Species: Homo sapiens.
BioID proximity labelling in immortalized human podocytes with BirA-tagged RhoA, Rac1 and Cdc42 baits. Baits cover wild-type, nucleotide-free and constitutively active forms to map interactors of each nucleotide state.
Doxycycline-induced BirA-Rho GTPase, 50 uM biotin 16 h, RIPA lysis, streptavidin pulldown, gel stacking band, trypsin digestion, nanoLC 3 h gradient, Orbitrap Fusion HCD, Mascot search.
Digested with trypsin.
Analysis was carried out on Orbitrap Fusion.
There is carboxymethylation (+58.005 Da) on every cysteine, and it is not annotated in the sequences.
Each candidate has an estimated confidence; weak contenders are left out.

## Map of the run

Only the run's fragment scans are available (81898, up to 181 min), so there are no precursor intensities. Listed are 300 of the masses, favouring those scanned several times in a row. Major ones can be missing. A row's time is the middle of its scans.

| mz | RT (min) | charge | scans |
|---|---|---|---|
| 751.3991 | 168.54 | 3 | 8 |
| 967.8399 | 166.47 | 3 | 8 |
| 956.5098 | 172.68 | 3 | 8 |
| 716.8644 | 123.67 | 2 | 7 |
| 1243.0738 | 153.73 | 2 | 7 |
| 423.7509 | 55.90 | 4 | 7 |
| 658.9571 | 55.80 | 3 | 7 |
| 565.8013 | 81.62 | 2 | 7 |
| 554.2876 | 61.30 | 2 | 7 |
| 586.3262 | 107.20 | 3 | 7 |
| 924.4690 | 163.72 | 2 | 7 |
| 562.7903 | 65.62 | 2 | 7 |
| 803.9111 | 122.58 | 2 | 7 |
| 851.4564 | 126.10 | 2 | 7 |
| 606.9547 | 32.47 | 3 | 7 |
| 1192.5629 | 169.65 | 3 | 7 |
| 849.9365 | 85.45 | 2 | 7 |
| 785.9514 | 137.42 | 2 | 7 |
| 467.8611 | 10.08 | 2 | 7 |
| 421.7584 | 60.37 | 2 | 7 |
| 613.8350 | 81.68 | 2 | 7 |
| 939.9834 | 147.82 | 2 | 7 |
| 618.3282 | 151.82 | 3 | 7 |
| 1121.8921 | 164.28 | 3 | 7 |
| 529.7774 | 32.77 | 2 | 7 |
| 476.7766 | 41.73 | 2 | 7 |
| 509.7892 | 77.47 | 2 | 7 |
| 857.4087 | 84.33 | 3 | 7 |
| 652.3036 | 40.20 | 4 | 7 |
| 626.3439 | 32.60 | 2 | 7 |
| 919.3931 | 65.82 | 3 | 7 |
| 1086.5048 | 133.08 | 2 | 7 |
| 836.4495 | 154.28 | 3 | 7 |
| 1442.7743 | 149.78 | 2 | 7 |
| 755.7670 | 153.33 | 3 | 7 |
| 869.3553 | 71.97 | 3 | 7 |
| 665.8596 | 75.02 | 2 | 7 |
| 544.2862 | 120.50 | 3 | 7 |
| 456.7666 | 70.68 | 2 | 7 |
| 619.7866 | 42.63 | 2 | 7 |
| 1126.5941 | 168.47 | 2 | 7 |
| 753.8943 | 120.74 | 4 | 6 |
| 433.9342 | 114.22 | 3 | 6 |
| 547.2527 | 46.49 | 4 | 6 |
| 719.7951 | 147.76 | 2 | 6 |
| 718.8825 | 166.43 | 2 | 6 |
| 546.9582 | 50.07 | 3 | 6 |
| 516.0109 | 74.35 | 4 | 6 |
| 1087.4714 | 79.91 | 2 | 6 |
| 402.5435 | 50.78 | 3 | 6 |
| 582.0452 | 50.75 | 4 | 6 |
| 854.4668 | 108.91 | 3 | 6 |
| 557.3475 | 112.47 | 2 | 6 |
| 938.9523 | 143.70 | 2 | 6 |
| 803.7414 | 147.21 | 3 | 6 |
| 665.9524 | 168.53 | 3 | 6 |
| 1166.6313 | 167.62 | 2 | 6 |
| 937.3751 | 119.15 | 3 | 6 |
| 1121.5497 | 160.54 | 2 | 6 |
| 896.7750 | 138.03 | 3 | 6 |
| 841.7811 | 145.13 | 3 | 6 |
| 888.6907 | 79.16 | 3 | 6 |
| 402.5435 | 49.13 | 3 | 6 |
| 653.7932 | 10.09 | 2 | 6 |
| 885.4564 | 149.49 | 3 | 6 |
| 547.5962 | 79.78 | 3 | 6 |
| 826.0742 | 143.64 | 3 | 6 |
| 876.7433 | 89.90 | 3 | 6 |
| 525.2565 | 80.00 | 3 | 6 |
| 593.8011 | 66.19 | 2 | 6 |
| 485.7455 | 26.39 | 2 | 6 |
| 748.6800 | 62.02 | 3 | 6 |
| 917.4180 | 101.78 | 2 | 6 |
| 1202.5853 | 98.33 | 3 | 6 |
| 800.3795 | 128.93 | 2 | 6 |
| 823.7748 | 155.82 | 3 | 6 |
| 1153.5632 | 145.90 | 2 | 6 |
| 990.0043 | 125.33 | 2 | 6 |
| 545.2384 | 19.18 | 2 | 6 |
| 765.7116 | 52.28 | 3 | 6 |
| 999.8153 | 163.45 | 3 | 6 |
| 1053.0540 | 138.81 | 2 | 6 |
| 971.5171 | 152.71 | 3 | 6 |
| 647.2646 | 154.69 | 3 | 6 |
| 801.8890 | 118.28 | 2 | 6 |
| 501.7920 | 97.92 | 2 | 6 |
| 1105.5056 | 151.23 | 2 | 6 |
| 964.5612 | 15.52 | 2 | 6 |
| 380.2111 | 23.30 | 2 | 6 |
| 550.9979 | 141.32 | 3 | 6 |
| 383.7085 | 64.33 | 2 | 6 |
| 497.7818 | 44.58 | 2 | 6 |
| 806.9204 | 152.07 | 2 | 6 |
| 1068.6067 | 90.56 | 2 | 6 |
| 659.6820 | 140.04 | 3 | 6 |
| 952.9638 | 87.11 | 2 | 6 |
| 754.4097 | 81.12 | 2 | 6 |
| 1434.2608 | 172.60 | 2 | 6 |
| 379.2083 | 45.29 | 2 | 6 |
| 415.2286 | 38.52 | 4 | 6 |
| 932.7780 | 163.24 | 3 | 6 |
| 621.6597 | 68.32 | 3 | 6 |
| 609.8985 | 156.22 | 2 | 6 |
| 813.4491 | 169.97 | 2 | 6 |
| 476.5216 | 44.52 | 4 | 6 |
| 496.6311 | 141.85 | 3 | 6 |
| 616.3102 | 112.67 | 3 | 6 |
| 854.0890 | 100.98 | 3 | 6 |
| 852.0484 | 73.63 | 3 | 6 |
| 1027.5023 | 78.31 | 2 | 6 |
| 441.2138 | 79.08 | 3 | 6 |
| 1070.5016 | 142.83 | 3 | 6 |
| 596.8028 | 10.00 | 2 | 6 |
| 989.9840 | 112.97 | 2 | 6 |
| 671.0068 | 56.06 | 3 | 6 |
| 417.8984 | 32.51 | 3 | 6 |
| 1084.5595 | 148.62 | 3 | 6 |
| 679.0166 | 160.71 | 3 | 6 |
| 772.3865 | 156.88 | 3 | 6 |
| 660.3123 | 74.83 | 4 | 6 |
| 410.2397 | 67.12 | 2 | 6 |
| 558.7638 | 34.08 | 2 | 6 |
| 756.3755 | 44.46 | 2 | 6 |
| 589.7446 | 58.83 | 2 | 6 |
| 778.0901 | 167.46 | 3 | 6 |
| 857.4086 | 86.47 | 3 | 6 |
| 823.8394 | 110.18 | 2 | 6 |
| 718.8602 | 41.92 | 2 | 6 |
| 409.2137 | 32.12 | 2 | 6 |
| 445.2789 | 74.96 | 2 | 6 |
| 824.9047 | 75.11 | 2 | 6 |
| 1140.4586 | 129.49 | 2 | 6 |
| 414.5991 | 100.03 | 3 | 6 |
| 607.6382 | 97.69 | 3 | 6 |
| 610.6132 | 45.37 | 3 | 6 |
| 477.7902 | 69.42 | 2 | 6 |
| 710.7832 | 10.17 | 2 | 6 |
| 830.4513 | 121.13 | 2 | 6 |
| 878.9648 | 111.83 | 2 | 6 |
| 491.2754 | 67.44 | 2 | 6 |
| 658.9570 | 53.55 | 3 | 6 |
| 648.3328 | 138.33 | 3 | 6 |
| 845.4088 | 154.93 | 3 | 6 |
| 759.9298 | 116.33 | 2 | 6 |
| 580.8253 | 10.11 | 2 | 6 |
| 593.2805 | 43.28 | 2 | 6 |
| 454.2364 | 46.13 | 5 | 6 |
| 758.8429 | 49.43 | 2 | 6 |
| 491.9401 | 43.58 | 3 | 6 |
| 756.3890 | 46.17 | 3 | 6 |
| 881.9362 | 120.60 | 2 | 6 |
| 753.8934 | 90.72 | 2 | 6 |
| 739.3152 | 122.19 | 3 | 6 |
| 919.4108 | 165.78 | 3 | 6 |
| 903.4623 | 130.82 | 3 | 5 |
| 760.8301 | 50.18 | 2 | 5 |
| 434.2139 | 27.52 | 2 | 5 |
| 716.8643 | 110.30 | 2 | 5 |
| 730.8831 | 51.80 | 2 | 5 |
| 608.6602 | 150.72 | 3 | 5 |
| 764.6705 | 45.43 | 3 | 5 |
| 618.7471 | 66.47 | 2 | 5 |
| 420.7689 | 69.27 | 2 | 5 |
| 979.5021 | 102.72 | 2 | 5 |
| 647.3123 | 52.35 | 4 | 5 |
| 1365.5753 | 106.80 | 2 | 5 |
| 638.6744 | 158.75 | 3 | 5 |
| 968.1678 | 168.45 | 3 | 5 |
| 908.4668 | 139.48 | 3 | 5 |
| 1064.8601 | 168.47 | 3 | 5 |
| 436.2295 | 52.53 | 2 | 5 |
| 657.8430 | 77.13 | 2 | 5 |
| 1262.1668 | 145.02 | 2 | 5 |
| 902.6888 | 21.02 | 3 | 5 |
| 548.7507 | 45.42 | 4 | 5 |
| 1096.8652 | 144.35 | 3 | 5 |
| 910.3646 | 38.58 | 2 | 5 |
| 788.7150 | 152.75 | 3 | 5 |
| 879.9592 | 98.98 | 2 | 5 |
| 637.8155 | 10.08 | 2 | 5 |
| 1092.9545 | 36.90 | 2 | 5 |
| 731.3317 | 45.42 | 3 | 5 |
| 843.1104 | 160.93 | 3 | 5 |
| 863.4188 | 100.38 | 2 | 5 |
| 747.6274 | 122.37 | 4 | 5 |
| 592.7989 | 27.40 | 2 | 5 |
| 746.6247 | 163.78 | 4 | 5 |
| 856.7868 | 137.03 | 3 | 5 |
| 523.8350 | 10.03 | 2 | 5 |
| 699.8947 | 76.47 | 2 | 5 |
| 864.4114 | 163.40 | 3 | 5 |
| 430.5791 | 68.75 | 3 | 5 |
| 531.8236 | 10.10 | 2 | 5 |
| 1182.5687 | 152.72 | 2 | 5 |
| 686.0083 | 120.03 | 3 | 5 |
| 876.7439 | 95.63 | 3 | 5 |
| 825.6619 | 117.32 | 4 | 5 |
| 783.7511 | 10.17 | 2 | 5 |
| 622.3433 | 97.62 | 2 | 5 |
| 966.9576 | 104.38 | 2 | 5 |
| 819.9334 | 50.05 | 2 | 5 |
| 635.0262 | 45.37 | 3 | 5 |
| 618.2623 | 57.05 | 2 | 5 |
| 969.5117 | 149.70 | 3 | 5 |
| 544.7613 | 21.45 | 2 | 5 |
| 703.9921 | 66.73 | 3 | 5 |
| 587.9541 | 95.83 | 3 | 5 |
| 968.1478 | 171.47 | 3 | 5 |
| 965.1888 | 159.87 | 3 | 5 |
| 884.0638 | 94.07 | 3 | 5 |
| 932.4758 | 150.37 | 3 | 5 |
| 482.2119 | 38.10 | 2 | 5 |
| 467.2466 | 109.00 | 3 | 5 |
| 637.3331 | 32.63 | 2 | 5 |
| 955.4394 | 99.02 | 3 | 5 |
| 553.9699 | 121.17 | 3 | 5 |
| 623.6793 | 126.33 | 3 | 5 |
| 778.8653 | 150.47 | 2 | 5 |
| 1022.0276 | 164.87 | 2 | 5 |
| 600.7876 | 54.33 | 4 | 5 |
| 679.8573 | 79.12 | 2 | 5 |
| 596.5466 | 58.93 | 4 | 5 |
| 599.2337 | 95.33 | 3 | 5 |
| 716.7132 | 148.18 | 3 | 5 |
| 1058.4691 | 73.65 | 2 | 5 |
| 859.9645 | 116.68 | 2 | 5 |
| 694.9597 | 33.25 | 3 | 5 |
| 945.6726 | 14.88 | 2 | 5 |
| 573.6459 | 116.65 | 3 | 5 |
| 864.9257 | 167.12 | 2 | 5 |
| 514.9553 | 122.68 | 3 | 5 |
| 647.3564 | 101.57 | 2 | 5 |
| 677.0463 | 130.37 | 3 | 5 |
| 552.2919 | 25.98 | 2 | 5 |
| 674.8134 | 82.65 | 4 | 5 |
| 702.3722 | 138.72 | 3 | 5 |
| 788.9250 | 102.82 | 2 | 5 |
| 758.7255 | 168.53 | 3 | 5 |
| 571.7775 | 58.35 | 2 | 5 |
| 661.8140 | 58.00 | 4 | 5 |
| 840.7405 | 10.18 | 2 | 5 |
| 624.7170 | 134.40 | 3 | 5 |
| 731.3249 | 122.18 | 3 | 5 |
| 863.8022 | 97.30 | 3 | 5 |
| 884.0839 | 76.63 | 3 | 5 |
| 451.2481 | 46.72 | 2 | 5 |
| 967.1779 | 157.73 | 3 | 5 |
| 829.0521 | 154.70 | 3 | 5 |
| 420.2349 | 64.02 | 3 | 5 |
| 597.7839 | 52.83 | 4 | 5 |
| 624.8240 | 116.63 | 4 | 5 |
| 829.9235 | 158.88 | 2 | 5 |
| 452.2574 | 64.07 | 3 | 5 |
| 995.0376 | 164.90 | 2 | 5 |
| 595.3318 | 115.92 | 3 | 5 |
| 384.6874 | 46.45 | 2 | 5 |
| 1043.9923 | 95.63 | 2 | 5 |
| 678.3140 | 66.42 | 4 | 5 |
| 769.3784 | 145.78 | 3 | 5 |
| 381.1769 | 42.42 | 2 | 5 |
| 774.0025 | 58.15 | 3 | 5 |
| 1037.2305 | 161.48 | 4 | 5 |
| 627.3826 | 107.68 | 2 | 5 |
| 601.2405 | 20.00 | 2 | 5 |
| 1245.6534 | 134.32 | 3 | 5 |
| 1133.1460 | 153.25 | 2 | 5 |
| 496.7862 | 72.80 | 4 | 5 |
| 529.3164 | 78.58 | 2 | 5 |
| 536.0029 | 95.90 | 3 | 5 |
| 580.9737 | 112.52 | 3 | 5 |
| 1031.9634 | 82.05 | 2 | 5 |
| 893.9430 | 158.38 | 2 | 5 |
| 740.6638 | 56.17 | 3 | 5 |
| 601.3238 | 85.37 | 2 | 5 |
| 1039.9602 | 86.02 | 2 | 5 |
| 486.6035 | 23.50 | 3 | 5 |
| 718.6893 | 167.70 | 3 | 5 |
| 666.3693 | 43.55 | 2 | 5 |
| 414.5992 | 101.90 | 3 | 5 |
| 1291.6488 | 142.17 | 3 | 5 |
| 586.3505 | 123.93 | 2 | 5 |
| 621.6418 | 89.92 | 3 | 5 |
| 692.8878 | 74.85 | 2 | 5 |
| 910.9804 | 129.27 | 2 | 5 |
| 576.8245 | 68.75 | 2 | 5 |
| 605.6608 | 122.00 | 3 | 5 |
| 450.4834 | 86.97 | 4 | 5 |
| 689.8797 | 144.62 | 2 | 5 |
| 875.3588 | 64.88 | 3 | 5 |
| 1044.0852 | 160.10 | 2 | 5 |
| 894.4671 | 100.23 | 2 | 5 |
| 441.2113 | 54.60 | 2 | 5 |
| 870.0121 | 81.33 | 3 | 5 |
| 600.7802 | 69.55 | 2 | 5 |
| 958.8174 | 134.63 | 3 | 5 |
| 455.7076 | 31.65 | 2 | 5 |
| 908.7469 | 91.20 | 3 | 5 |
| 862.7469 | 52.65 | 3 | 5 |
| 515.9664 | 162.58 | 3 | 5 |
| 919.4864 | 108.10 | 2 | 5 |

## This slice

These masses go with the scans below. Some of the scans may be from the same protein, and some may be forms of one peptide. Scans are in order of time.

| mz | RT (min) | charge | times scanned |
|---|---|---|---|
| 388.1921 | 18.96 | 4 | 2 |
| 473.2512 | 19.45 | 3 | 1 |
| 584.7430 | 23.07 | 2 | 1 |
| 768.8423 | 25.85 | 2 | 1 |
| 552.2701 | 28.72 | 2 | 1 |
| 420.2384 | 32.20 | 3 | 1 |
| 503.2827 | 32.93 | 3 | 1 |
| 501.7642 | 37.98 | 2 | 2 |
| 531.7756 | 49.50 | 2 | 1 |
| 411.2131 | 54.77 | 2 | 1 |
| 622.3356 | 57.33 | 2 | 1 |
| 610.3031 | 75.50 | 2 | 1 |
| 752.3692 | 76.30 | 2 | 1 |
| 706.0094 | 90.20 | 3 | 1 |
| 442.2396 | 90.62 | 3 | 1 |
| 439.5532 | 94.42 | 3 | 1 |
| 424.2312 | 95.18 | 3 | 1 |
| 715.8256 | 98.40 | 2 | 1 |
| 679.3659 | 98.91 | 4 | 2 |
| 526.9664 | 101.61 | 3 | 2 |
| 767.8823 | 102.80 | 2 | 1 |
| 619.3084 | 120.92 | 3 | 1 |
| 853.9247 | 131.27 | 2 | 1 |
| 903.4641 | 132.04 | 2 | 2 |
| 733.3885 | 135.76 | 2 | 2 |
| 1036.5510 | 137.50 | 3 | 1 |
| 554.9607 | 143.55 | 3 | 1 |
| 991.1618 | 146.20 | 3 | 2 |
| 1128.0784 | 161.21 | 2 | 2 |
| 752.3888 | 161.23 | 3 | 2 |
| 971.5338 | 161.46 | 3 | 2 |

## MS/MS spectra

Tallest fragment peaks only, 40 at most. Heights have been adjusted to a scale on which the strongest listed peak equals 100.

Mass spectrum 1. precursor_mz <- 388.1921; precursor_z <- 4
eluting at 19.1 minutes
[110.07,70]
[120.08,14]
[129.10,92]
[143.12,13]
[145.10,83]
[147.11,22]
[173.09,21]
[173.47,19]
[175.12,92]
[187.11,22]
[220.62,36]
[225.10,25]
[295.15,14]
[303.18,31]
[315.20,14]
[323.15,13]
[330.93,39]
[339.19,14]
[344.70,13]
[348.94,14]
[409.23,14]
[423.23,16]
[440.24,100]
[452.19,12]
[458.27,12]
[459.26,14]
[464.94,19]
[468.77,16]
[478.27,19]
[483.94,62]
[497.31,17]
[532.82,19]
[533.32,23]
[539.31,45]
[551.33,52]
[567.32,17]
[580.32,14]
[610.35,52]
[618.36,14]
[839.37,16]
First choice: TAGGAHETSQAVHQR
Conf.: 0.90
From: EvC complex member EVC (EVC, P57679)
Interpreted peaks: 440.24 y3, 175.12 y1, 145.10 a2, 110.07 immonium H, 610.35 y5, 539.31 y4, 220.62 y3^2+, 303.18 y2, 173.09 b2, 323.15 int. GGAH

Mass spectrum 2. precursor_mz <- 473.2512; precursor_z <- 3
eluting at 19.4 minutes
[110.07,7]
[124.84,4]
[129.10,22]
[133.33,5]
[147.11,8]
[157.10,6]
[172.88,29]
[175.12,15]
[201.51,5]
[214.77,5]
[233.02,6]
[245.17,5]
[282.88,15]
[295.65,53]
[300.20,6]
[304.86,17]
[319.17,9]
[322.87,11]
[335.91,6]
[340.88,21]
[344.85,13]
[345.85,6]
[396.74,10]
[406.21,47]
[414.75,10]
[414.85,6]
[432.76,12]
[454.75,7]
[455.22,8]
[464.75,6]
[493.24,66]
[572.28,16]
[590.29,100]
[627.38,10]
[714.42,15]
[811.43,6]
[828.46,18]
First choice: KKQELSNPSSGSR
Conf.: 0.99
From: EvC complex member EVC (EVC, P57679)
Interpreted peaks: 590.29 y6, 493.24 y5, 295.65 y6^2+, 406.21 y4, 129.10 b2^2+, 828.46 b7, 572.28 y6-H2O, 175.12 y1, 714.42 b6, 627.38 b5, 319.17 y3, 454.75 b8-NH3^2+, 811.43 b7-NH3

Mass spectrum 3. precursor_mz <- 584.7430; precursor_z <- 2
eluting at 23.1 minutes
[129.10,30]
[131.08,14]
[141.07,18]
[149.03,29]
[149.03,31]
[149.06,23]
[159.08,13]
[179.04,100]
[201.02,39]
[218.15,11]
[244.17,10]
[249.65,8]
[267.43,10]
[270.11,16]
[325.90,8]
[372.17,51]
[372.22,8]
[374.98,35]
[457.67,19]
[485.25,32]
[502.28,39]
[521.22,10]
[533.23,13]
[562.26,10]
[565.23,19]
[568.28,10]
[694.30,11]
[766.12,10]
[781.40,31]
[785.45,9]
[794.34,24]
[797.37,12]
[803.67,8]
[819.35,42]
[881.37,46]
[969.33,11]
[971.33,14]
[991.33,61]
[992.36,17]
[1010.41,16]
First choice: GTESTQDACAK
Conf.: 0.99
From: Ankyrin repeat and SAM domain-containing protein 1A (ANKS1A, Q92625) (or a close relative)
Interpreted peaks: 881.37 y8, 129.10 y1-H2O, 794.34 y7, 565.23 y5, 141.07 b2-H2O, 270.11 b3-H2O, 1010.41 y9, 131.08 a2, 159.08 b2, 218.15 y2

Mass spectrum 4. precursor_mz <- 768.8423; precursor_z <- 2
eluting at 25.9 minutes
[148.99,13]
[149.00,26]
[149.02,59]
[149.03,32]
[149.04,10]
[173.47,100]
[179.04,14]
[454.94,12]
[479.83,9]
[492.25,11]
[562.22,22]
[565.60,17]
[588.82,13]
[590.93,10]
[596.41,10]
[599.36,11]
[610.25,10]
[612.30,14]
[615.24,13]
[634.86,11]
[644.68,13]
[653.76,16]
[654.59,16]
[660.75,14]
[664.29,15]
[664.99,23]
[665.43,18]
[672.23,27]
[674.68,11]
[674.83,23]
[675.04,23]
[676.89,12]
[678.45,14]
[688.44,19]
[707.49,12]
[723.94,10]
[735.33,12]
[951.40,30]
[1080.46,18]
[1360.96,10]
First choice: LSQQESEAGDSGNSK
Conf.: 0.90
From: EvC complex member EVC (EVC, P57679)
Interpreted peaks: 951.40 y10, 1080.46 y11, 664.29 y7, 735.33 y8, 492.25 y5

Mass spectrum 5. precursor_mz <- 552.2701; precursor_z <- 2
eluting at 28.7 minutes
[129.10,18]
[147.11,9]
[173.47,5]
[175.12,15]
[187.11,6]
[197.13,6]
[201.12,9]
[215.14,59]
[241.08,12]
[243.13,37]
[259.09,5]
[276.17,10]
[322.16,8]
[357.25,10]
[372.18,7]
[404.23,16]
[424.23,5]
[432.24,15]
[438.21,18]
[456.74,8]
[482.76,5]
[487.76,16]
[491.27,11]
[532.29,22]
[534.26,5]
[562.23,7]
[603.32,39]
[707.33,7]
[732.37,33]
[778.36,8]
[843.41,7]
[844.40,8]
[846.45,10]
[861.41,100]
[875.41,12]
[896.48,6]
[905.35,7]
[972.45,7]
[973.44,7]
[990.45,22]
First choice: LEEEAQQTR
Conf.: 0.99
From: EvC complex member EVC (EVC, P57679)
Interpreted peaks: 861.41 y7, 215.14 a2, 603.32 y5, 243.13 b2, 732.37 y6, 532.29 y4, 990.45 y8, 404.23 y3, 175.12 y1, 241.08 int. EE-H2O, 276.17 y2, 372.18 b3, 843.41 y7-H2O, 972.45 y8-H2O, 259.09 int. EE

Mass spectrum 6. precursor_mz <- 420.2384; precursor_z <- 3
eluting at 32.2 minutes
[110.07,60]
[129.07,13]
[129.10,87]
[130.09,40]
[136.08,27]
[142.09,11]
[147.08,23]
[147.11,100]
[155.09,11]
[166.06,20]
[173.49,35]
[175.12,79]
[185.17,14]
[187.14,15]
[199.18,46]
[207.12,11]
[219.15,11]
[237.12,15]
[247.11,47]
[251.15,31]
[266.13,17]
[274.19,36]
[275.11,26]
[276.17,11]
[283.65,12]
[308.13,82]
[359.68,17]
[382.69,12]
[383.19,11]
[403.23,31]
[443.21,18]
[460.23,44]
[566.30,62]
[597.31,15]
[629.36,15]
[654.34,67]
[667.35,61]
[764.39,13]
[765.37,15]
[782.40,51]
First choice: LLIHQGPSHTR
Conf.: 0.99
From: Ankyrin repeat and SAM domain-containing protein 1A (ANKS1A, Q92625)
Interpreted peaks: 175.12 y1, 654.34 y6, 110.07 immonium H, 782.40 y7, 199.18 a2, 460.23 y8^2+, 765.37 y7-NH3, 597.31 y5, 764.39 y7-H2O, 382.69 y7-H2O^2+, 276.17 y2, 207.12 y3^2+, 383.19 y7-NH3^2+

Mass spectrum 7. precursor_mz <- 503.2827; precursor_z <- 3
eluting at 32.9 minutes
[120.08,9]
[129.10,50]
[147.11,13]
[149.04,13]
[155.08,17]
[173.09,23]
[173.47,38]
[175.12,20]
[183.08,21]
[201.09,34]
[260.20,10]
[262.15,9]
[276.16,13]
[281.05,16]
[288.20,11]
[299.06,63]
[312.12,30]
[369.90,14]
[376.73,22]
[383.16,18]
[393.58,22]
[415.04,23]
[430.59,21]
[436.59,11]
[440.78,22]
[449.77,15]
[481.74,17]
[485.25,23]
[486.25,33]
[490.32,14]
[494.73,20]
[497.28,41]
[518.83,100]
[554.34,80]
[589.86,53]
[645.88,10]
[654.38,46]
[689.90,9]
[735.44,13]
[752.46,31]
First choice: EAEAAGVKPAGVRPR
Conf.: 0.99
From: Ankyrin repeat and SAM domain-containing protein 1A (ANKS1A, Q92625)
Interpreted peaks: 518.83 y10^2+, 554.34 y11^2+, 589.86 y12^2+, 654.38 y13^2+, 497.28 p-H2O^3+, 201.09 b2, 752.46 y7, 312.12 b3-H2O, 173.09 a2, 393.58 y12^3+, 376.73 y7^2+, 440.78 y8^2+, 183.08 b2-H2O, 175.12 y1, 383.16 b4-H2O, 490.32 y9^2+, 735.44 y7-NH3, 436.59 y13^3+, 689.90 y14^2+

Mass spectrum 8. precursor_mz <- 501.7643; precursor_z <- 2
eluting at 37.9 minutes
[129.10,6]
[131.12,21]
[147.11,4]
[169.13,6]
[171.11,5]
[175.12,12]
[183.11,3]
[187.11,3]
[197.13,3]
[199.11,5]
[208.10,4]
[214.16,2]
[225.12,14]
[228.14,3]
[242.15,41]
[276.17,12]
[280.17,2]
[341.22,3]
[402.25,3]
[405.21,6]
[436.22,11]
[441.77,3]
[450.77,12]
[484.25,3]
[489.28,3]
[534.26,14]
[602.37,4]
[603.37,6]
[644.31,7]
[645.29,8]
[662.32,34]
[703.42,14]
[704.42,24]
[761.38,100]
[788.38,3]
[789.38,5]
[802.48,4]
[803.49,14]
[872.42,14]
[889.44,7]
First choice: LQVQEETR
Conf.: 0.99
From: EvC complex member EVC (EVC, P57679)
Interpreted peaks: 761.38 y6, 242.15 b2, 662.32 y5, 872.42 y7-NH3, 225.12 b2-NH3, 534.26 y4, 175.12 y1, 276.17 y2, 436.22 y7-H2O^2+, 645.29 y5-NH3, 644.31 y5-H2O, 889.44 y7, 405.21 y3, 341.22 b3, 228.14 int. QV, 214.16 a2

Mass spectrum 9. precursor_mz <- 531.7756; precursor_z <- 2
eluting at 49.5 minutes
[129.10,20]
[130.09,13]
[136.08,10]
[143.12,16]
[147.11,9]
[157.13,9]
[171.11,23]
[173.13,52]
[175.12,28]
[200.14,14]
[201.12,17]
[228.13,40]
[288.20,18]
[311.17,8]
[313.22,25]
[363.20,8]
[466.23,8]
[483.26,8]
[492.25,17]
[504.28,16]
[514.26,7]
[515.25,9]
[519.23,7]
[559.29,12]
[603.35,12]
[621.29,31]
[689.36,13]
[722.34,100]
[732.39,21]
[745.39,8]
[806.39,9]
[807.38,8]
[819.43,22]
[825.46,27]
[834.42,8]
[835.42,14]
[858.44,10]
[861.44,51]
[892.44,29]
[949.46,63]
First choice: LGGLTEESTR
Conf.: 0.99
From: EvC complex member EVC (EVC, P57679)
Interpreted peaks: 722.34 y6, 949.46 y9, 228.13 b3, 621.29 y5, 892.44 y8, 175.12 y1, 171.11 b2, 492.25 y4, 143.12 a2, 200.14 a3, 835.42 y7, 363.20 y3, 466.23 y9-H2O^2+
Apparently also in the isolation window: TVEEVTVER, charge 2, m/z 531.28; its peaks: 201.12 b2, 504.28 y4, 603.35 y5, 732.39 y6, 861.44 y7

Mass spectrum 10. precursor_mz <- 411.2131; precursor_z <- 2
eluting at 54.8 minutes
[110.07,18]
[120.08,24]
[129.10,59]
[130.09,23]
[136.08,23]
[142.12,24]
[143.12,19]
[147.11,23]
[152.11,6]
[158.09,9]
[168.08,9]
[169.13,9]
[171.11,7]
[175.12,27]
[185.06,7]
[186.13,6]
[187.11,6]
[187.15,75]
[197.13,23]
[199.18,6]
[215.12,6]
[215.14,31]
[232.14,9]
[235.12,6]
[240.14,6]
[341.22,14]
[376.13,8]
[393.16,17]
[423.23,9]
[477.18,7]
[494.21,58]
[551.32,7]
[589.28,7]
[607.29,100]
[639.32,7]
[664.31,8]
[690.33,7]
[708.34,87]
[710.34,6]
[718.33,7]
First choice: ITLTCGR
Conf.: 0.99
From: Coatomer subunit delta (ARCN1, P48444)
Interpreted peaks: 607.29 y5, 708.34 y6, 187.15 a2, 494.21 y4, 215.14 b2, 175.12 y1, 197.13 b2-H2O, 393.16 y3, 232.14 y2, 158.09 y1-NH3, 376.13 y3-NH3, 589.28 y5-H2O, 690.33 y6-H2O, 477.18 y4-NH3, 215.12 y2-NH3

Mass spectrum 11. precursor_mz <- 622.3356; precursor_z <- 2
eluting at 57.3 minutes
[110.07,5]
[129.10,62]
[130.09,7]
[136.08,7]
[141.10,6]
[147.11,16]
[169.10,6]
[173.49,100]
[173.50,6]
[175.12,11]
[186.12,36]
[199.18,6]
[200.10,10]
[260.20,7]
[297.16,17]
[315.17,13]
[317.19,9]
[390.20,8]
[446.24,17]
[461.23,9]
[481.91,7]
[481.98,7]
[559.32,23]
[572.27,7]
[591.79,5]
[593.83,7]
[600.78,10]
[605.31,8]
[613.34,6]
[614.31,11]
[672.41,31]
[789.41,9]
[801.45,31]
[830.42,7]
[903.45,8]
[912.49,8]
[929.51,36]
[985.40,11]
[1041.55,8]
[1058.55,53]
First choice: GKEQELLEAAR
Conf.: 0.99
From: Ankyrin repeat and SAM domain-containing protein 1A (ANKS1A, Q92625)
Interpreted peaks: 1058.55 y9, 186.12 b2, 929.51 y8, 801.45 y7, 672.41 y6, 559.32 y5, 446.24 y4, 297.16 b3-H2O, 315.17 b3, 175.12 y1, 317.19 y3, 912.49 y8-NH3, 572.27 b5, 593.83 y10^2+, 613.34 p-H2O^2+, 169.10 b2-NH3

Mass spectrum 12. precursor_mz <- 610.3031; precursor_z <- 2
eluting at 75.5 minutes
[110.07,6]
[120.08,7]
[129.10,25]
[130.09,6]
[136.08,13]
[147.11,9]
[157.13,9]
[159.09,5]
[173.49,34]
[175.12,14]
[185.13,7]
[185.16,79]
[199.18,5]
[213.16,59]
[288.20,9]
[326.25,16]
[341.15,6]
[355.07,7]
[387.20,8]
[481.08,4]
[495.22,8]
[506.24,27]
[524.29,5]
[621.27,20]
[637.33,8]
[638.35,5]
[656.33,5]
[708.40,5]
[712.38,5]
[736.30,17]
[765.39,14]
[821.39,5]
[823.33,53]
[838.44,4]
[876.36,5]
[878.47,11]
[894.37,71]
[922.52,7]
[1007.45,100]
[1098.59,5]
First choice: VILASDDGCIR
Conf.: 0.99
From: WD repeat-containing protein 11 (WDR11, Q9BZH6)
Interpreted peaks: 1007.45 y9, 185.16 a2, 894.37 y8, 213.16 b2, 823.33 y7, 506.24 y4, 621.27 y5, 736.30 y6, 326.25 b3, 175.12 y1, 157.13 int. LA-CO, 288.20 y2, 495.22 y9-H2O^2+, 185.13 int. LA, 876.36 y8-H2O

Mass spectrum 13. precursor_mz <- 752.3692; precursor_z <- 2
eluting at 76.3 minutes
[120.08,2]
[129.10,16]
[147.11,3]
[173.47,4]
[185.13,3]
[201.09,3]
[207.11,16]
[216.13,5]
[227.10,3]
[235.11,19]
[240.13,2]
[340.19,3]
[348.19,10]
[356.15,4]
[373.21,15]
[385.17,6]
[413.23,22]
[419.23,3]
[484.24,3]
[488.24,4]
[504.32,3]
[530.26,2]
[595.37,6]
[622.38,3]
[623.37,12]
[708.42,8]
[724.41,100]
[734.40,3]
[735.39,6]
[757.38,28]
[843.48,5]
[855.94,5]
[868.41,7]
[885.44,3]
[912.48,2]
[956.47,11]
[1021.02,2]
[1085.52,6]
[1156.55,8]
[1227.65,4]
First choice: SFLAEAQPTADPEK
Conf.: 0.99
From: EvC complex member EVC (EVC, P57679)
Interpreted peaks: 757.38 y7, 235.11 b2, 129.10 y1-H2O, 207.11 a2, 373.21 y3, 956.47 y9, 348.19 b3, 1156.55 y11, 868.41 y8-NH3, 1085.52 y10, 385.17 int. PTAD, 488.24 y4, 147.11 y1, 419.23 b4, 885.44 y8, 120.08 immonium F, 530.26 b5-H2O

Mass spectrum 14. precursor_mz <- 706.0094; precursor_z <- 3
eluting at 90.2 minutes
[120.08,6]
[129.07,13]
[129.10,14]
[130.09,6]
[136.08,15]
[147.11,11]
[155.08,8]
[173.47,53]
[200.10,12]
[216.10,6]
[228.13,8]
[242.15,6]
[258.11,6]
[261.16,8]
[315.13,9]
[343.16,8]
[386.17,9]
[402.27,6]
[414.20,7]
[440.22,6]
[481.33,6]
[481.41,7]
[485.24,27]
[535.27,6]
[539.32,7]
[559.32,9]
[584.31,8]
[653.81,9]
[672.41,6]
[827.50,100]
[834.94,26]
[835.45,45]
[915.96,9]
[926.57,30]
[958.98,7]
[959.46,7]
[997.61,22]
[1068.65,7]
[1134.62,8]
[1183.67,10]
First choice: AGASCPSGGHVADIYLANINK
Conf.: 0.90
From: SLIT-ROBO Rho GTPase-activating protein 2 (SRGAP2, O75044)
Interpreted peaks: 835.45 y16^2+ iso1, 834.94 y16^2+, 136.08 immonium Y, 129.10 y1-H2O, 129.07 b2, 200.10 b3, 147.11 y1, 559.32 y5, 1134.62 y10, 261.16 y2, 958.98 y18^2+, 216.10 int. GAS, 672.41 y6, 535.27 int. PSGGHV, 130.09 y1-NH3

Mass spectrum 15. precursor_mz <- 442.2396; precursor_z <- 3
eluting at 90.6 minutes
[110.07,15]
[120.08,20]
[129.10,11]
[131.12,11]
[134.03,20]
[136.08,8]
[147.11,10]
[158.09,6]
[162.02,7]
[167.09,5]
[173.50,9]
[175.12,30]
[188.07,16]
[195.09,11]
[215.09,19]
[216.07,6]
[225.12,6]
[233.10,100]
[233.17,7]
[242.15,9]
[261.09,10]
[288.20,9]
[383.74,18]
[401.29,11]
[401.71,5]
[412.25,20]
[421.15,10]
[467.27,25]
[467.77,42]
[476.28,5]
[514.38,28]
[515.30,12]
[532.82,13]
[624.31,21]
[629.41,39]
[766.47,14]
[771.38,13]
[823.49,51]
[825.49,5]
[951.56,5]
First choice: CVLQGHDLLLR
Conf.: 0.99
From: EvC complex member EVC (EVC, P57679)
Interpreted peaks: 233.10 a2, 823.49 y7, 467.77 y8-NH3^2+, 629.41 y5, 175.12 y1, 514.38 y4, 467.27 y8-H2O^2+, 412.25 y7^2+, 134.03 a1, 383.74 y6^2+, 110.07 immonium H, 766.47 y6, 532.82 y9^2+, 401.29 y3, 195.09 int. GH, 261.09 b2, 288.20 y2, 242.15 int. LQ, 158.09 y1-NH3, 951.56 y8, 167.09 int. GH-CO, 476.28 y8^2+

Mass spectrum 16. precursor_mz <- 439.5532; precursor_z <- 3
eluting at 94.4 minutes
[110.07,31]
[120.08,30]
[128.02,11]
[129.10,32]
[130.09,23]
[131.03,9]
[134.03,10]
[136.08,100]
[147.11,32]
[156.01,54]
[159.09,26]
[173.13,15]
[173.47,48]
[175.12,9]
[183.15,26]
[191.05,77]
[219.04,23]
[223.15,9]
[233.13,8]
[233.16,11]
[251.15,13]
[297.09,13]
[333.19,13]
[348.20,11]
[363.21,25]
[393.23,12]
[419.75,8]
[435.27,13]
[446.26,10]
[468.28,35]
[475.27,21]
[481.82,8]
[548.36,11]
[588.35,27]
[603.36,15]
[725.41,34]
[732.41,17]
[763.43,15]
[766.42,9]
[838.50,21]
First choice: GCYPLHLAAWK
Conf.: 0.99
From: Ankyrin repeat and SAM domain-containing protein 1A (ANKS1A, Q92625)
Interpreted peaks: 136.08 immonium Y, 191.05 a2, 468.28 y8^2+, 725.41 y6, 147.11 y1, 129.10 y1-H2O, 110.07 immonium H, 588.35 y5, 159.09 immonium W, 363.21 y6^2+, 219.04 b2, 130.09 y1-NH3, 475.27 y4, 838.50 y7, 603.36 int. PLHLAA, 251.15 int. LH, 435.27 int. LHLA, 333.19 y2, 393.23 int. HLAA, 348.20 int. PLH, 223.15 int. LH-CO, 419.75 y7^2+

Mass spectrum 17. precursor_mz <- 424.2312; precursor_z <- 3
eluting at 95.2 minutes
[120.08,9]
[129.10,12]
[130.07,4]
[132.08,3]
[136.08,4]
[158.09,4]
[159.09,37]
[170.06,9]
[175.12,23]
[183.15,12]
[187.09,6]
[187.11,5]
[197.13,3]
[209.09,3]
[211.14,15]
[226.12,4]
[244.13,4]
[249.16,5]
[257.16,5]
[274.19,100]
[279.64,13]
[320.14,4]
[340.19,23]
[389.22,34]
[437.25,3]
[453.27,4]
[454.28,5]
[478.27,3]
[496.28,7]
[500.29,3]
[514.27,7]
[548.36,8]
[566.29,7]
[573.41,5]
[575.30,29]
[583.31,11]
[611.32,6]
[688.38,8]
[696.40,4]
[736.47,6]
First choice: DKPLELWDVR
Conf.: 0.99
From: WD repeat-containing protein 11 (WDR11, Q9BZH6)
Interpreted peaks: 274.19 y2, 159.09 immonium W, 389.22 y3, 575.30 y4, 340.19 b6-NH3^2+, 175.12 y1, 211.14 int. PL, 279.64 y4-NH3^2+, 183.15 int. PL-CO, 583.31 b5, 688.38 y5, 514.27 int. LWDV, 566.29 b5-NH3, 257.16 y2-NH3, 454.28 b4, 453.27 int. PLEL, 696.40 b6, 158.09 y1-NH3, 226.12 b2-H2O, 244.13 b2, 437.25 b4-NH3

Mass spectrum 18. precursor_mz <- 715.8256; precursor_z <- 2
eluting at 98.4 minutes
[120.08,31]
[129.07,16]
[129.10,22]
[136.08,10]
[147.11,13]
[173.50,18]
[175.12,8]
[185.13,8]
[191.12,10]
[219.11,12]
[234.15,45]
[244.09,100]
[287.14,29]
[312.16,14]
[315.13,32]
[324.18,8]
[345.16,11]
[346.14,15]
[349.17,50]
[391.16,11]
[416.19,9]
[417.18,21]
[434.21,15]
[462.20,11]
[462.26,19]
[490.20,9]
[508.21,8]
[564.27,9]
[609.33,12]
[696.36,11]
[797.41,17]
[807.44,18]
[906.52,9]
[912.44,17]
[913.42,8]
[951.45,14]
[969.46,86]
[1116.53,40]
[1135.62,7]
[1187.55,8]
First choice: AGDAFGDTSFLN(+0.98)SK
Conf.: 0.99
From: Cdc42 effector protein 4 (CDC42EP4, Q9H3Q1)
Interpreted peaks: 244.09 b3, 969.46 y9, 349.17 y3, 234.15 y2, 1116.53 y10, 315.13 b4, 120.08 immonium F, 287.14 a4, 129.10 y1-H2O, 462.26 y4, 797.41 y7, 912.44 y8, 129.07 b2, 434.21 a5, 951.45 y9-H2O, 147.11 y1, 609.33 y5, 219.11 int. AF, 696.36 y6, 391.16 int. GDAF, 462.20 b5, 191.12 int. AF-CO, 1187.55 y11

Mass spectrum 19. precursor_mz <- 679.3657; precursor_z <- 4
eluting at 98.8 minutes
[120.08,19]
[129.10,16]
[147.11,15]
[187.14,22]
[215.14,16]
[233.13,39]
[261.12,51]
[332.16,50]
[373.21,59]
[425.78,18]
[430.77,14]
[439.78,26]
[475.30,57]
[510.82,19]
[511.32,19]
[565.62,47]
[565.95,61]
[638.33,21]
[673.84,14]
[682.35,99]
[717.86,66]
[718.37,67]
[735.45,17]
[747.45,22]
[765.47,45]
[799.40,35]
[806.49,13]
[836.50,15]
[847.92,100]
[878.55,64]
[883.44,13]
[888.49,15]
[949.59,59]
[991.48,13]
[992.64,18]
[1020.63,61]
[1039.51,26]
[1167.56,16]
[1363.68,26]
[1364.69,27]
First choice: LTLRPPSLAAPYAPVQSWQHQPEK
Conf.: 0.99
From: Ankyrin repeat and SAM domain-containing protein 1A (ANKS1A, Q92625)
Interpreted peaks: 847.92 y14^2+, 682.35 y11^2+, 718.37 y12^2+ iso1, 717.86 y12^2+, 878.55 b8, 1020.63 b10, 565.95 y14^3+ iso1, 373.21 y3, 949.59 b9, 475.30 b9^2+, 261.12 int. PY, 332.16 int. APY, 565.62 y14^3+, 765.47 b7, 233.13 int. PY-CO, 799.40 y13^2+, 1364.69 y11 iso1, 1039.51 y8, 1363.68 y11, 439.78 b8^2+, 747.45 b7-H2O, 187.14 a2, 638.33 y5, 511.32 b10^2+ iso1, 510.82 b10^2+, 992.64 a10, 129.10 y1-H2O, 215.14 b2, 1167.56 y9, 147.11 y1, 673.84 y11-NH3^2+, 430.77 b8-H2O^2+, 883.44 y15^2+

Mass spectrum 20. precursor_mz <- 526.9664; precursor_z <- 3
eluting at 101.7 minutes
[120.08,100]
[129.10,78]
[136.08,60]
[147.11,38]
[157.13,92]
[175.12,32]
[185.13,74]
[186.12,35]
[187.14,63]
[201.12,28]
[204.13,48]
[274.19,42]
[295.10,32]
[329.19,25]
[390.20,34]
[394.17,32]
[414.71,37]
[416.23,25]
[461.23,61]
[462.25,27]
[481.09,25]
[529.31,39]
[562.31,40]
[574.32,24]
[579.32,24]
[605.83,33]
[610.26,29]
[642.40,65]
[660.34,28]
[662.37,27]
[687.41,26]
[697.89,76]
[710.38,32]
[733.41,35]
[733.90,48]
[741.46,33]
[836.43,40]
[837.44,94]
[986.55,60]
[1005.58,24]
First choice: LAAISHGLELLAGEGK
Conf.: 0.99
From: EvC complex member EVC (EVC, P57679)
Interpreted peaks: 157.13 a2, 129.10 y1-H2O, 697.89 y14^2+, 185.13 b2, 461.23 y5, 986.55 y10, 204.13 y2, 562.31 y11^2+, 147.11 y1, 186.12 y2-H2O, 733.41 y15^2+, 390.20 y4, 605.83 y12^2+, 662.37 y13^2+, 687.41 y7, 1005.58 b10, 574.32 y6

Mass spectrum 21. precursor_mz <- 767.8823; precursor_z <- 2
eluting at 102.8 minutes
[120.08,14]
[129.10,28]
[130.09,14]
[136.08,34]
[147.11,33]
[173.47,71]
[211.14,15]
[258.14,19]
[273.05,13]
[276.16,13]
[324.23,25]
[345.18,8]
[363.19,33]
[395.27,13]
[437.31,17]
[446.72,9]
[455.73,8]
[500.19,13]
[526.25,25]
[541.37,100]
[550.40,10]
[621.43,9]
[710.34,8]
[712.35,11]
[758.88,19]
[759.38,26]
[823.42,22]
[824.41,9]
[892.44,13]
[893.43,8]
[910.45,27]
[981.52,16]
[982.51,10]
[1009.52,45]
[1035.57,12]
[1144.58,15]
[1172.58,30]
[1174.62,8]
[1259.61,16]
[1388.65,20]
First choice: unknown

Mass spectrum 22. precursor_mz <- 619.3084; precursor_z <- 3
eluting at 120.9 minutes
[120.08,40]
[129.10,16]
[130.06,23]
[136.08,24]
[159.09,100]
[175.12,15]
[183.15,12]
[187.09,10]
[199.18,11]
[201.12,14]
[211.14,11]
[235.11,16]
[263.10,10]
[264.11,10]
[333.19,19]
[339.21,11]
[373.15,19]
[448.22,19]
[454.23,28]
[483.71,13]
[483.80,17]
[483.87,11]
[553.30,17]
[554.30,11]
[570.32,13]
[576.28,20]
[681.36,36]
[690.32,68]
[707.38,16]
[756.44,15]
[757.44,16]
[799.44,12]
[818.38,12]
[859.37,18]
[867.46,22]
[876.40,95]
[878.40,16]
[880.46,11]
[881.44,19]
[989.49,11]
First choice: PIQDVQWLWNQDASR
Conf.: 0.99
From: WD repeat-containing protein 11 (WDR11, Q9BZH6)
Interpreted peaks: 159.09 immonium W, 876.40 y7, 690.32 y6, 681.36 b6, 454.23 b4, 576.28 y5, 333.19 y3, 448.22 y4, 859.37 y7-NH3, 553.30 b5, 175.12 y1, 183.15 a2, 989.49 y8, 211.14 b2, 339.21 b3

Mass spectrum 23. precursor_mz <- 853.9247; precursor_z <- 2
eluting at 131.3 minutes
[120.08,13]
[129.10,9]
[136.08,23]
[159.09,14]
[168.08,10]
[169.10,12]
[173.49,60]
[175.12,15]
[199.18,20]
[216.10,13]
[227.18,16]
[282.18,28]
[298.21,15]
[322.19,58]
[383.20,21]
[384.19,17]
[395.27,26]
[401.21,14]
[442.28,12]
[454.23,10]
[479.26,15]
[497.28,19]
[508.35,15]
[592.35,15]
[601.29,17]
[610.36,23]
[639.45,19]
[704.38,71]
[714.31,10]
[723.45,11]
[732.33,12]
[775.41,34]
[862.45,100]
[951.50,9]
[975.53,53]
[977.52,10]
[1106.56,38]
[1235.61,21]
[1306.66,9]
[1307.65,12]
First choice: ADLTAEMISAPLGDFR
Conf.: 0.99
From: Cdc42 effector protein 4 (CDC42EP4, Q9H3Q1)
Interpreted peaks: 862.45 y8, 704.38 y6, 322.19 y2, 975.53 y9, 1106.56 y10, 775.41 y7, 282.18 int. APL, 1235.61 y11, 383.20 b4-H2O, 601.29 b6, 479.26 y9-H2O^2+, 175.12 y1, 401.21 b4, 120.08 immonium F, 169.10 int. AP, 1307.65 y12 iso1, 732.33 b7, 454.23 b5-H2O, 714.31 b7-H2O, 1306.66 y12

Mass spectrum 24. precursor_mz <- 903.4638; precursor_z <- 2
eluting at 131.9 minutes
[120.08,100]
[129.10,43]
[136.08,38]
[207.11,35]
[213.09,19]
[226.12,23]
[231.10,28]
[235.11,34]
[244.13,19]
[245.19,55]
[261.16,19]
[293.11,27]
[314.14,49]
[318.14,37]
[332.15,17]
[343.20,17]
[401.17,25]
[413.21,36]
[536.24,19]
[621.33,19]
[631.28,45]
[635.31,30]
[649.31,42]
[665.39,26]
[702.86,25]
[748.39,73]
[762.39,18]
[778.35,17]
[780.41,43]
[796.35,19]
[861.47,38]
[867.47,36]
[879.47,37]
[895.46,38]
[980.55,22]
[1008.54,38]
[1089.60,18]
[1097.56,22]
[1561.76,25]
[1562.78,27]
First choice: FSTETTFLVDKYEIL
Conf.: 0.90
From: Coatomer subunit delta (ARCN1, P48444)
Interpreted peaks: 120.08 immonium F, 245.19 y2, 780.41 y6, 136.08 immonium Y, 861.47 y7-H2O, 879.47 y7, 318.14 b3-H2O, 207.11 a2, 235.11 b2, 665.39 y5, 1561.76 b13, 536.24 int. DKYE, 796.35 b7-H2O, 343.20 int. VDK

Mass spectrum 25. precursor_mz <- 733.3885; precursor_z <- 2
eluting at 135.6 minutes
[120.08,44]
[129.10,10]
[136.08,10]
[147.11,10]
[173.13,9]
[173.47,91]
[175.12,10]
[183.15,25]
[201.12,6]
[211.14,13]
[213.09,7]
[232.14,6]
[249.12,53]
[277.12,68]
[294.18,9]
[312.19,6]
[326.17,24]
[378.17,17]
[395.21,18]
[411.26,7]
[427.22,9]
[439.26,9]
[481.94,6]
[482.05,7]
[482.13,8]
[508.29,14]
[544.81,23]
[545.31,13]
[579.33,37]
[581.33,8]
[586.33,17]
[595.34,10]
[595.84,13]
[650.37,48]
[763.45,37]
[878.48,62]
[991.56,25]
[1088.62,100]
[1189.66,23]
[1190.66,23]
First choice: FETPLDLAALYGR
Conf.: 0.99
From: Ankyrin repeat and SAM domain-containing protein 1A (ANKS1A, Q92625)
Interpreted peaks: 1088.62 y10, 277.12 b2, 878.48 y8, 249.12 a2, 650.37 y6, 120.08 immonium F, 763.45 y7, 579.33 y5, 991.56 y9, 183.15 int. PL-CO, 326.17 int. PLD, 1190.66 y11 iso1, 544.81 y10^2+, 1189.66 y11, 395.21 y3, 586.33 y11-H2O^2+, 378.17 b3, 508.29 y4, 595.84 y11^2+ iso1, 211.14 int. PL, 136.08 immonium Y, 175.12 y1, 595.34 y11^2+, 439.26 int. PLDL, 427.22 int. TPLD, 294.18 int. TPL-H2O, 581.33 int. PLDLAA, 232.14 y2, 312.19 int. TPL

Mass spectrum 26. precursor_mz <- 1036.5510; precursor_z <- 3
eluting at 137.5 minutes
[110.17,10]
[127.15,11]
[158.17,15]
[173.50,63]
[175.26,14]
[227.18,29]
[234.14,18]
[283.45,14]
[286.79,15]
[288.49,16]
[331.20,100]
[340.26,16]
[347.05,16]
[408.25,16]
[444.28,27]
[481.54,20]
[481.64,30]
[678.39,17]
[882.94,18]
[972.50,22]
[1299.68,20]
First choice: ILITQEKPSAEFITLNDCLQLAYLPSK at M+1
Conf.: 0.60
Alternative assignments: anything else (0.40)
From: WD repeat-containing protein 11 (WDR11, Q9BZH6), if the peptide is right
Interpreted peaks: 331.20 y3, 227.18 b2, 444.28 y4, 234.14 y2, 678.39 y6, 340.26 b3

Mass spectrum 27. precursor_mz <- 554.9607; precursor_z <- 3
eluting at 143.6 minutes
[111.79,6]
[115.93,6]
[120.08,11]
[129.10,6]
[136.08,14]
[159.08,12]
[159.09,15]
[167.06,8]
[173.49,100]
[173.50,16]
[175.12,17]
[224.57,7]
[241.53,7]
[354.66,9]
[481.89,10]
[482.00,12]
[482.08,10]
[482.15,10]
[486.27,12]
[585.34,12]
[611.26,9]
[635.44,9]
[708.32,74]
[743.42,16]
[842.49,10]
First choice: TGVPFLQVIPCFQR
Conf.: 0.90
From: WD repeat-containing protein 11 (WDR11, Q9BZH6)
Interpreted peaks: 708.32 y5, 175.12 y1, 743.42 b7, 585.34 int. PFLQV, 486.27 int. PFLQ, 159.08 b2, 120.08 immonium F, 611.26 y4, 354.66 y5^2+

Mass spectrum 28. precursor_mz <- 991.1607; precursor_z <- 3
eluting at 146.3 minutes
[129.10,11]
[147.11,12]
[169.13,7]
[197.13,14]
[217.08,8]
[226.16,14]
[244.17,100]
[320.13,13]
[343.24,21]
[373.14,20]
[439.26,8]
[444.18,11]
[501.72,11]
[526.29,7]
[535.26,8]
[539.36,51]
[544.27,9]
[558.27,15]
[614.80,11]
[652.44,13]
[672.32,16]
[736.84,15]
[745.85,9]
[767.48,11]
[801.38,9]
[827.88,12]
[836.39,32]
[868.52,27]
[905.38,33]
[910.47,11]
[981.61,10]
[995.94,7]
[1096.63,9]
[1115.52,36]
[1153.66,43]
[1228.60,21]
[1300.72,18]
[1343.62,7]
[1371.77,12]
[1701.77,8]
First choice: N(+0.98)GAAGPHSPDPLLDEQAFGDLTDLPVVPK
Conf.: 0.85
Alternative assignments: anything else (0.15)
From: Cdc42 effector protein 4 (CDC42EP4, Q9H3Q1)
Interpreted peaks: 244.17 y2, 539.36 y5, 1153.66 y11, 1115.52 b12, 905.38 b10, 836.39 b17^2+, 868.52 y8, 1228.60 b13, 343.24 y3, 373.14 int. DEQ, 1300.72 y12, 672.32 b14^2+, 558.27 b12^2+, 736.84 b15^2+, 197.13 int. PV, 226.16 y2-H2O, 652.44 y6, 320.13 int. FGD, 147.11 y1, 1371.77 y13, 827.88 b17-NH3^2+, 501.72 b11^2+, 767.48 y7, 614.80 b13^2+, 129.10 y1-H2O, 444.18 int. DEQA, 981.61 y9, 1096.63 y10, 439.26 int. DPLL, 217.08 int. TD, 169.13 int. PV-CO, 1343.62 b14, 995.94 b20^2+

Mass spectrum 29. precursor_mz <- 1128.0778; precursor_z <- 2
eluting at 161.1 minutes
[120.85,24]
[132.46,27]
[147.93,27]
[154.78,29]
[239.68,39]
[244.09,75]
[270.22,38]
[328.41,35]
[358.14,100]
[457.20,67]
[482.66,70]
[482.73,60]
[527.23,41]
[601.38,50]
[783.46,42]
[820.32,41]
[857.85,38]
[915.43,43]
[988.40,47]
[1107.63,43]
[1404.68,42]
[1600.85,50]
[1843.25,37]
First choice: DQNVLSPVNCWNLLLNQVK
Conf.: 0.60
Alternative assignments: anything else (0.40)
From: SLIT-ROBO Rho GTPase-activating protein 2 (SRGAP2, O75044) (or a close relative), if the peptide is right
Interpreted peaks: 358.14 b3, 244.09 b2, 457.20 b4, 601.38 y5

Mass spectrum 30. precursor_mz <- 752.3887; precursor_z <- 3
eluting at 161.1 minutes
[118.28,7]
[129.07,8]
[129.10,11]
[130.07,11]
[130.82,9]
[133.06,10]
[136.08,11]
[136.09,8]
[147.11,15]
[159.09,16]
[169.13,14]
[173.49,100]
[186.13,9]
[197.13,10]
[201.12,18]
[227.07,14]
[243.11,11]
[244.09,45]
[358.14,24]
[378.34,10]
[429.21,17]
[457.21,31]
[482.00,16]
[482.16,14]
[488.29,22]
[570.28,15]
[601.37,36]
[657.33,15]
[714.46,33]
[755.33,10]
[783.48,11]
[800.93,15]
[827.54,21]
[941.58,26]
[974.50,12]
First choice: DQNVLSPVNCWNLLLNQVK
Conf.: 0.99
From: SLIT-ROBO Rho GTPase-activating protein 2 (SRGAP2, O75044) (or a close relative)
Interpreted peaks: 244.09 b2, 601.37 y5, 714.46 y6, 457.21 b4, 941.58 y8, 358.14 b3, 488.29 y4, 827.54 y7, 201.12 int. LS, 429.21 a4, 159.09 immonium W, 147.11 y1, 657.33 b6, 169.13 int. PV-CO, 227.07 b2-NH3, 129.10 y1-H2O, 243.11 int. QN, 197.13 int. PV

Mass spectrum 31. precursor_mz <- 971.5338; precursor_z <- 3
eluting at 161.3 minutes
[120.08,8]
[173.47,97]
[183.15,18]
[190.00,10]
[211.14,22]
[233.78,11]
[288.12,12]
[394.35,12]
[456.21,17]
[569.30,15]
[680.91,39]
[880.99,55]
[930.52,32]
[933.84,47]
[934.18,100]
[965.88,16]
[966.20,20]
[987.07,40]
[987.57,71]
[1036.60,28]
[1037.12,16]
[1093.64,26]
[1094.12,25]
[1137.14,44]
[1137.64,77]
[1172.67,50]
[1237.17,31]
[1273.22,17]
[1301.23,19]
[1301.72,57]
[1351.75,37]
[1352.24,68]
First choice: IPTGAEASNVLVGEVDFLERPIIAFVR
Conf.: 0.90
From: Sodium bicarbonate cotransporter 3 (SLC4A7, Q9Y6M7)
Interpreted peaks: 934.18 y26^3+ iso1, 1137.64 y20^2+ iso1, 987.57 y17^2+ iso1, 1352.24 y25^2+ iso1, 1301.72 y24^2+ iso1, 880.99 y15^2+, 1172.67 y21^2+, 933.84 y26^3+, 1137.14 y20^2+, 987.07 y17^2+, 680.91 y11^2+, 1351.75 y25^2+, 930.52 y16^2+, 1237.17 y22^2+, 1036.60 y18^2+, 1093.64 y19^2+, 211.14 b2, 1301.23 y24^2+, 183.15 a2, 456.21 int. PTGAE, 569.30 b6, 120.08 immonium F

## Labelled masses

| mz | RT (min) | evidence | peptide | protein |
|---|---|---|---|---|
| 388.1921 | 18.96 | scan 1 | TAGGAHETSQAVHQR | EVC |
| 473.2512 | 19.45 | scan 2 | KKQELSNPSSGSR | EVC |
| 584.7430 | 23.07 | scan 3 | GTESTQDACAK | ANKS1A (or a close relative) |
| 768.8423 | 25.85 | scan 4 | LSQQESEAGDSGNSK | EVC |
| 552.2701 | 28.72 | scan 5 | LEEEAQQTR | EVC |
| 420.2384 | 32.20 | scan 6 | LLIHQGPSHTR | ANKS1A |
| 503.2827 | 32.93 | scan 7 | EAEAAGVKPAGVRPR | ANKS1A |
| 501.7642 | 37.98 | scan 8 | LQVQEETR | EVC |
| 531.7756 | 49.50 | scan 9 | LGGLTEESTR | EVC |
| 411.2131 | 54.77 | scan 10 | ITLTCGR | ARCN1 |
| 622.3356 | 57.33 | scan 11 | GKEQELLEAAR | ANKS1A |
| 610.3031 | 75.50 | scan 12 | VILASDDGCIR | WDR11 |
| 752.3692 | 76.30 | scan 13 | SFLAEAQPTADPEK | EVC |
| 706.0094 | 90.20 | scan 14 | AGASCPSGGHVADIYLANINK | SRGAP2 |
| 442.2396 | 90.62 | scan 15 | CVLQGHDLLLR | EVC |
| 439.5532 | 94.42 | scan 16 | GCYPLHLAAWK | ANKS1A |
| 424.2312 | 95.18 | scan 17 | DKPLELWDVR | WDR11 |
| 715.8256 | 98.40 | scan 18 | AGDAFGDTSFLN(+0.98)SK | CDC42EP4 |
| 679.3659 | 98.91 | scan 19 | LTLRPPSLAAPYAPVQSWQHQPEK | ANKS1A |
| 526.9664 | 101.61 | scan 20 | LAAISHGLELLAGEGK | EVC |
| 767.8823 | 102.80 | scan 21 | unlabelled | - |
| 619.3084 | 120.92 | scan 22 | PIQDVQWLWNQDASR | WDR11 |
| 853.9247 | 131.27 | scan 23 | ADLTAEMISAPLGDFR | CDC42EP4 |
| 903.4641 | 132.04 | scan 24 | FSTETTFLVDKYEIL | ARCN1 |
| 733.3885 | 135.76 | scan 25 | FETPLDLAALYGR | ANKS1A |
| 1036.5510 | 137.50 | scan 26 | ILITQEKPSAEFITLNDCLQLAYLPSK at M+1 (uncertain) | WDR11, if the peptide is right |
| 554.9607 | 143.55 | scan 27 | TGVPFLQVIPCFQR | WDR11 |
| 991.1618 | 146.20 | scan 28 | N(+0.98)GAAGPHSPDPLLDEQAFGDLTDLPVVPK | CDC42EP4 |
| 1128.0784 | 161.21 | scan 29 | DQNVLSPVNCWNLLLNQVK (uncertain) | SRGAP2 (or a close relative), if the peptide is right |
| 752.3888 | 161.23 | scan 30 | DQNVLSPVNCWNLLLNQVK | SRGAP2 (or a close relative) |
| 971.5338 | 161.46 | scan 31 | IPTGAEASNVLVGEVDFLERPIIAFVR | SLC4A7 |

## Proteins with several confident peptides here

- Scans 1, 2, 4, 5, 8, 9, 13, 15 and 20: 9 peptides of EvC complex member EVC (EVC, P57679). These scans cover residues 387-394, 397-412, 472-485, 623-643, 710-718, 827-854 and 969-983 of its 992 residues.
- Scans 3, 6, 7, 11, 16, 19 and 25: 7 peptides of Ankyrin repeat and SAM domain-containing protein 1A (ANKS1A, Q92625). These scans cover residues 2-12, 113-123, 131-141, 182-194, 390-404, 911-934 and 957-967 of its 1134 residues. 1 of the peptides could also come from a close relative.
- Scans 10 and 24: 2 peptides of Coatomer subunit delta (ARCN1, P48444). These scans cover residues 282-288 and 497-511 of its 511 residues.
- Scans 12, 17, 22 and 27: 4 peptides of WD repeat-containing protein 11 (WDR11, Q9BZH6). These scans cover residues 115-129, 287-300, 589-598 and 809-819 of its 1224 residues. Scan 26 may belong here too.
- Scans 14 and 30: 2 peptides of SLIT-ROBO Rho GTPase-activating protein 2 (SRGAP2, O75044). These scans cover residues 89-107 and 816-836 of its 1071 residues. 1 of the peptides could also come from a close relative. Scan 29 may belong here too.
- Scans 18, 23 and 28: 3 peptides of Cdc42 effector protein 4 (CDC42EP4, Q9H3Q1). These scans cover residues 20-35, 43-56 and 167-195 of its 356 residues.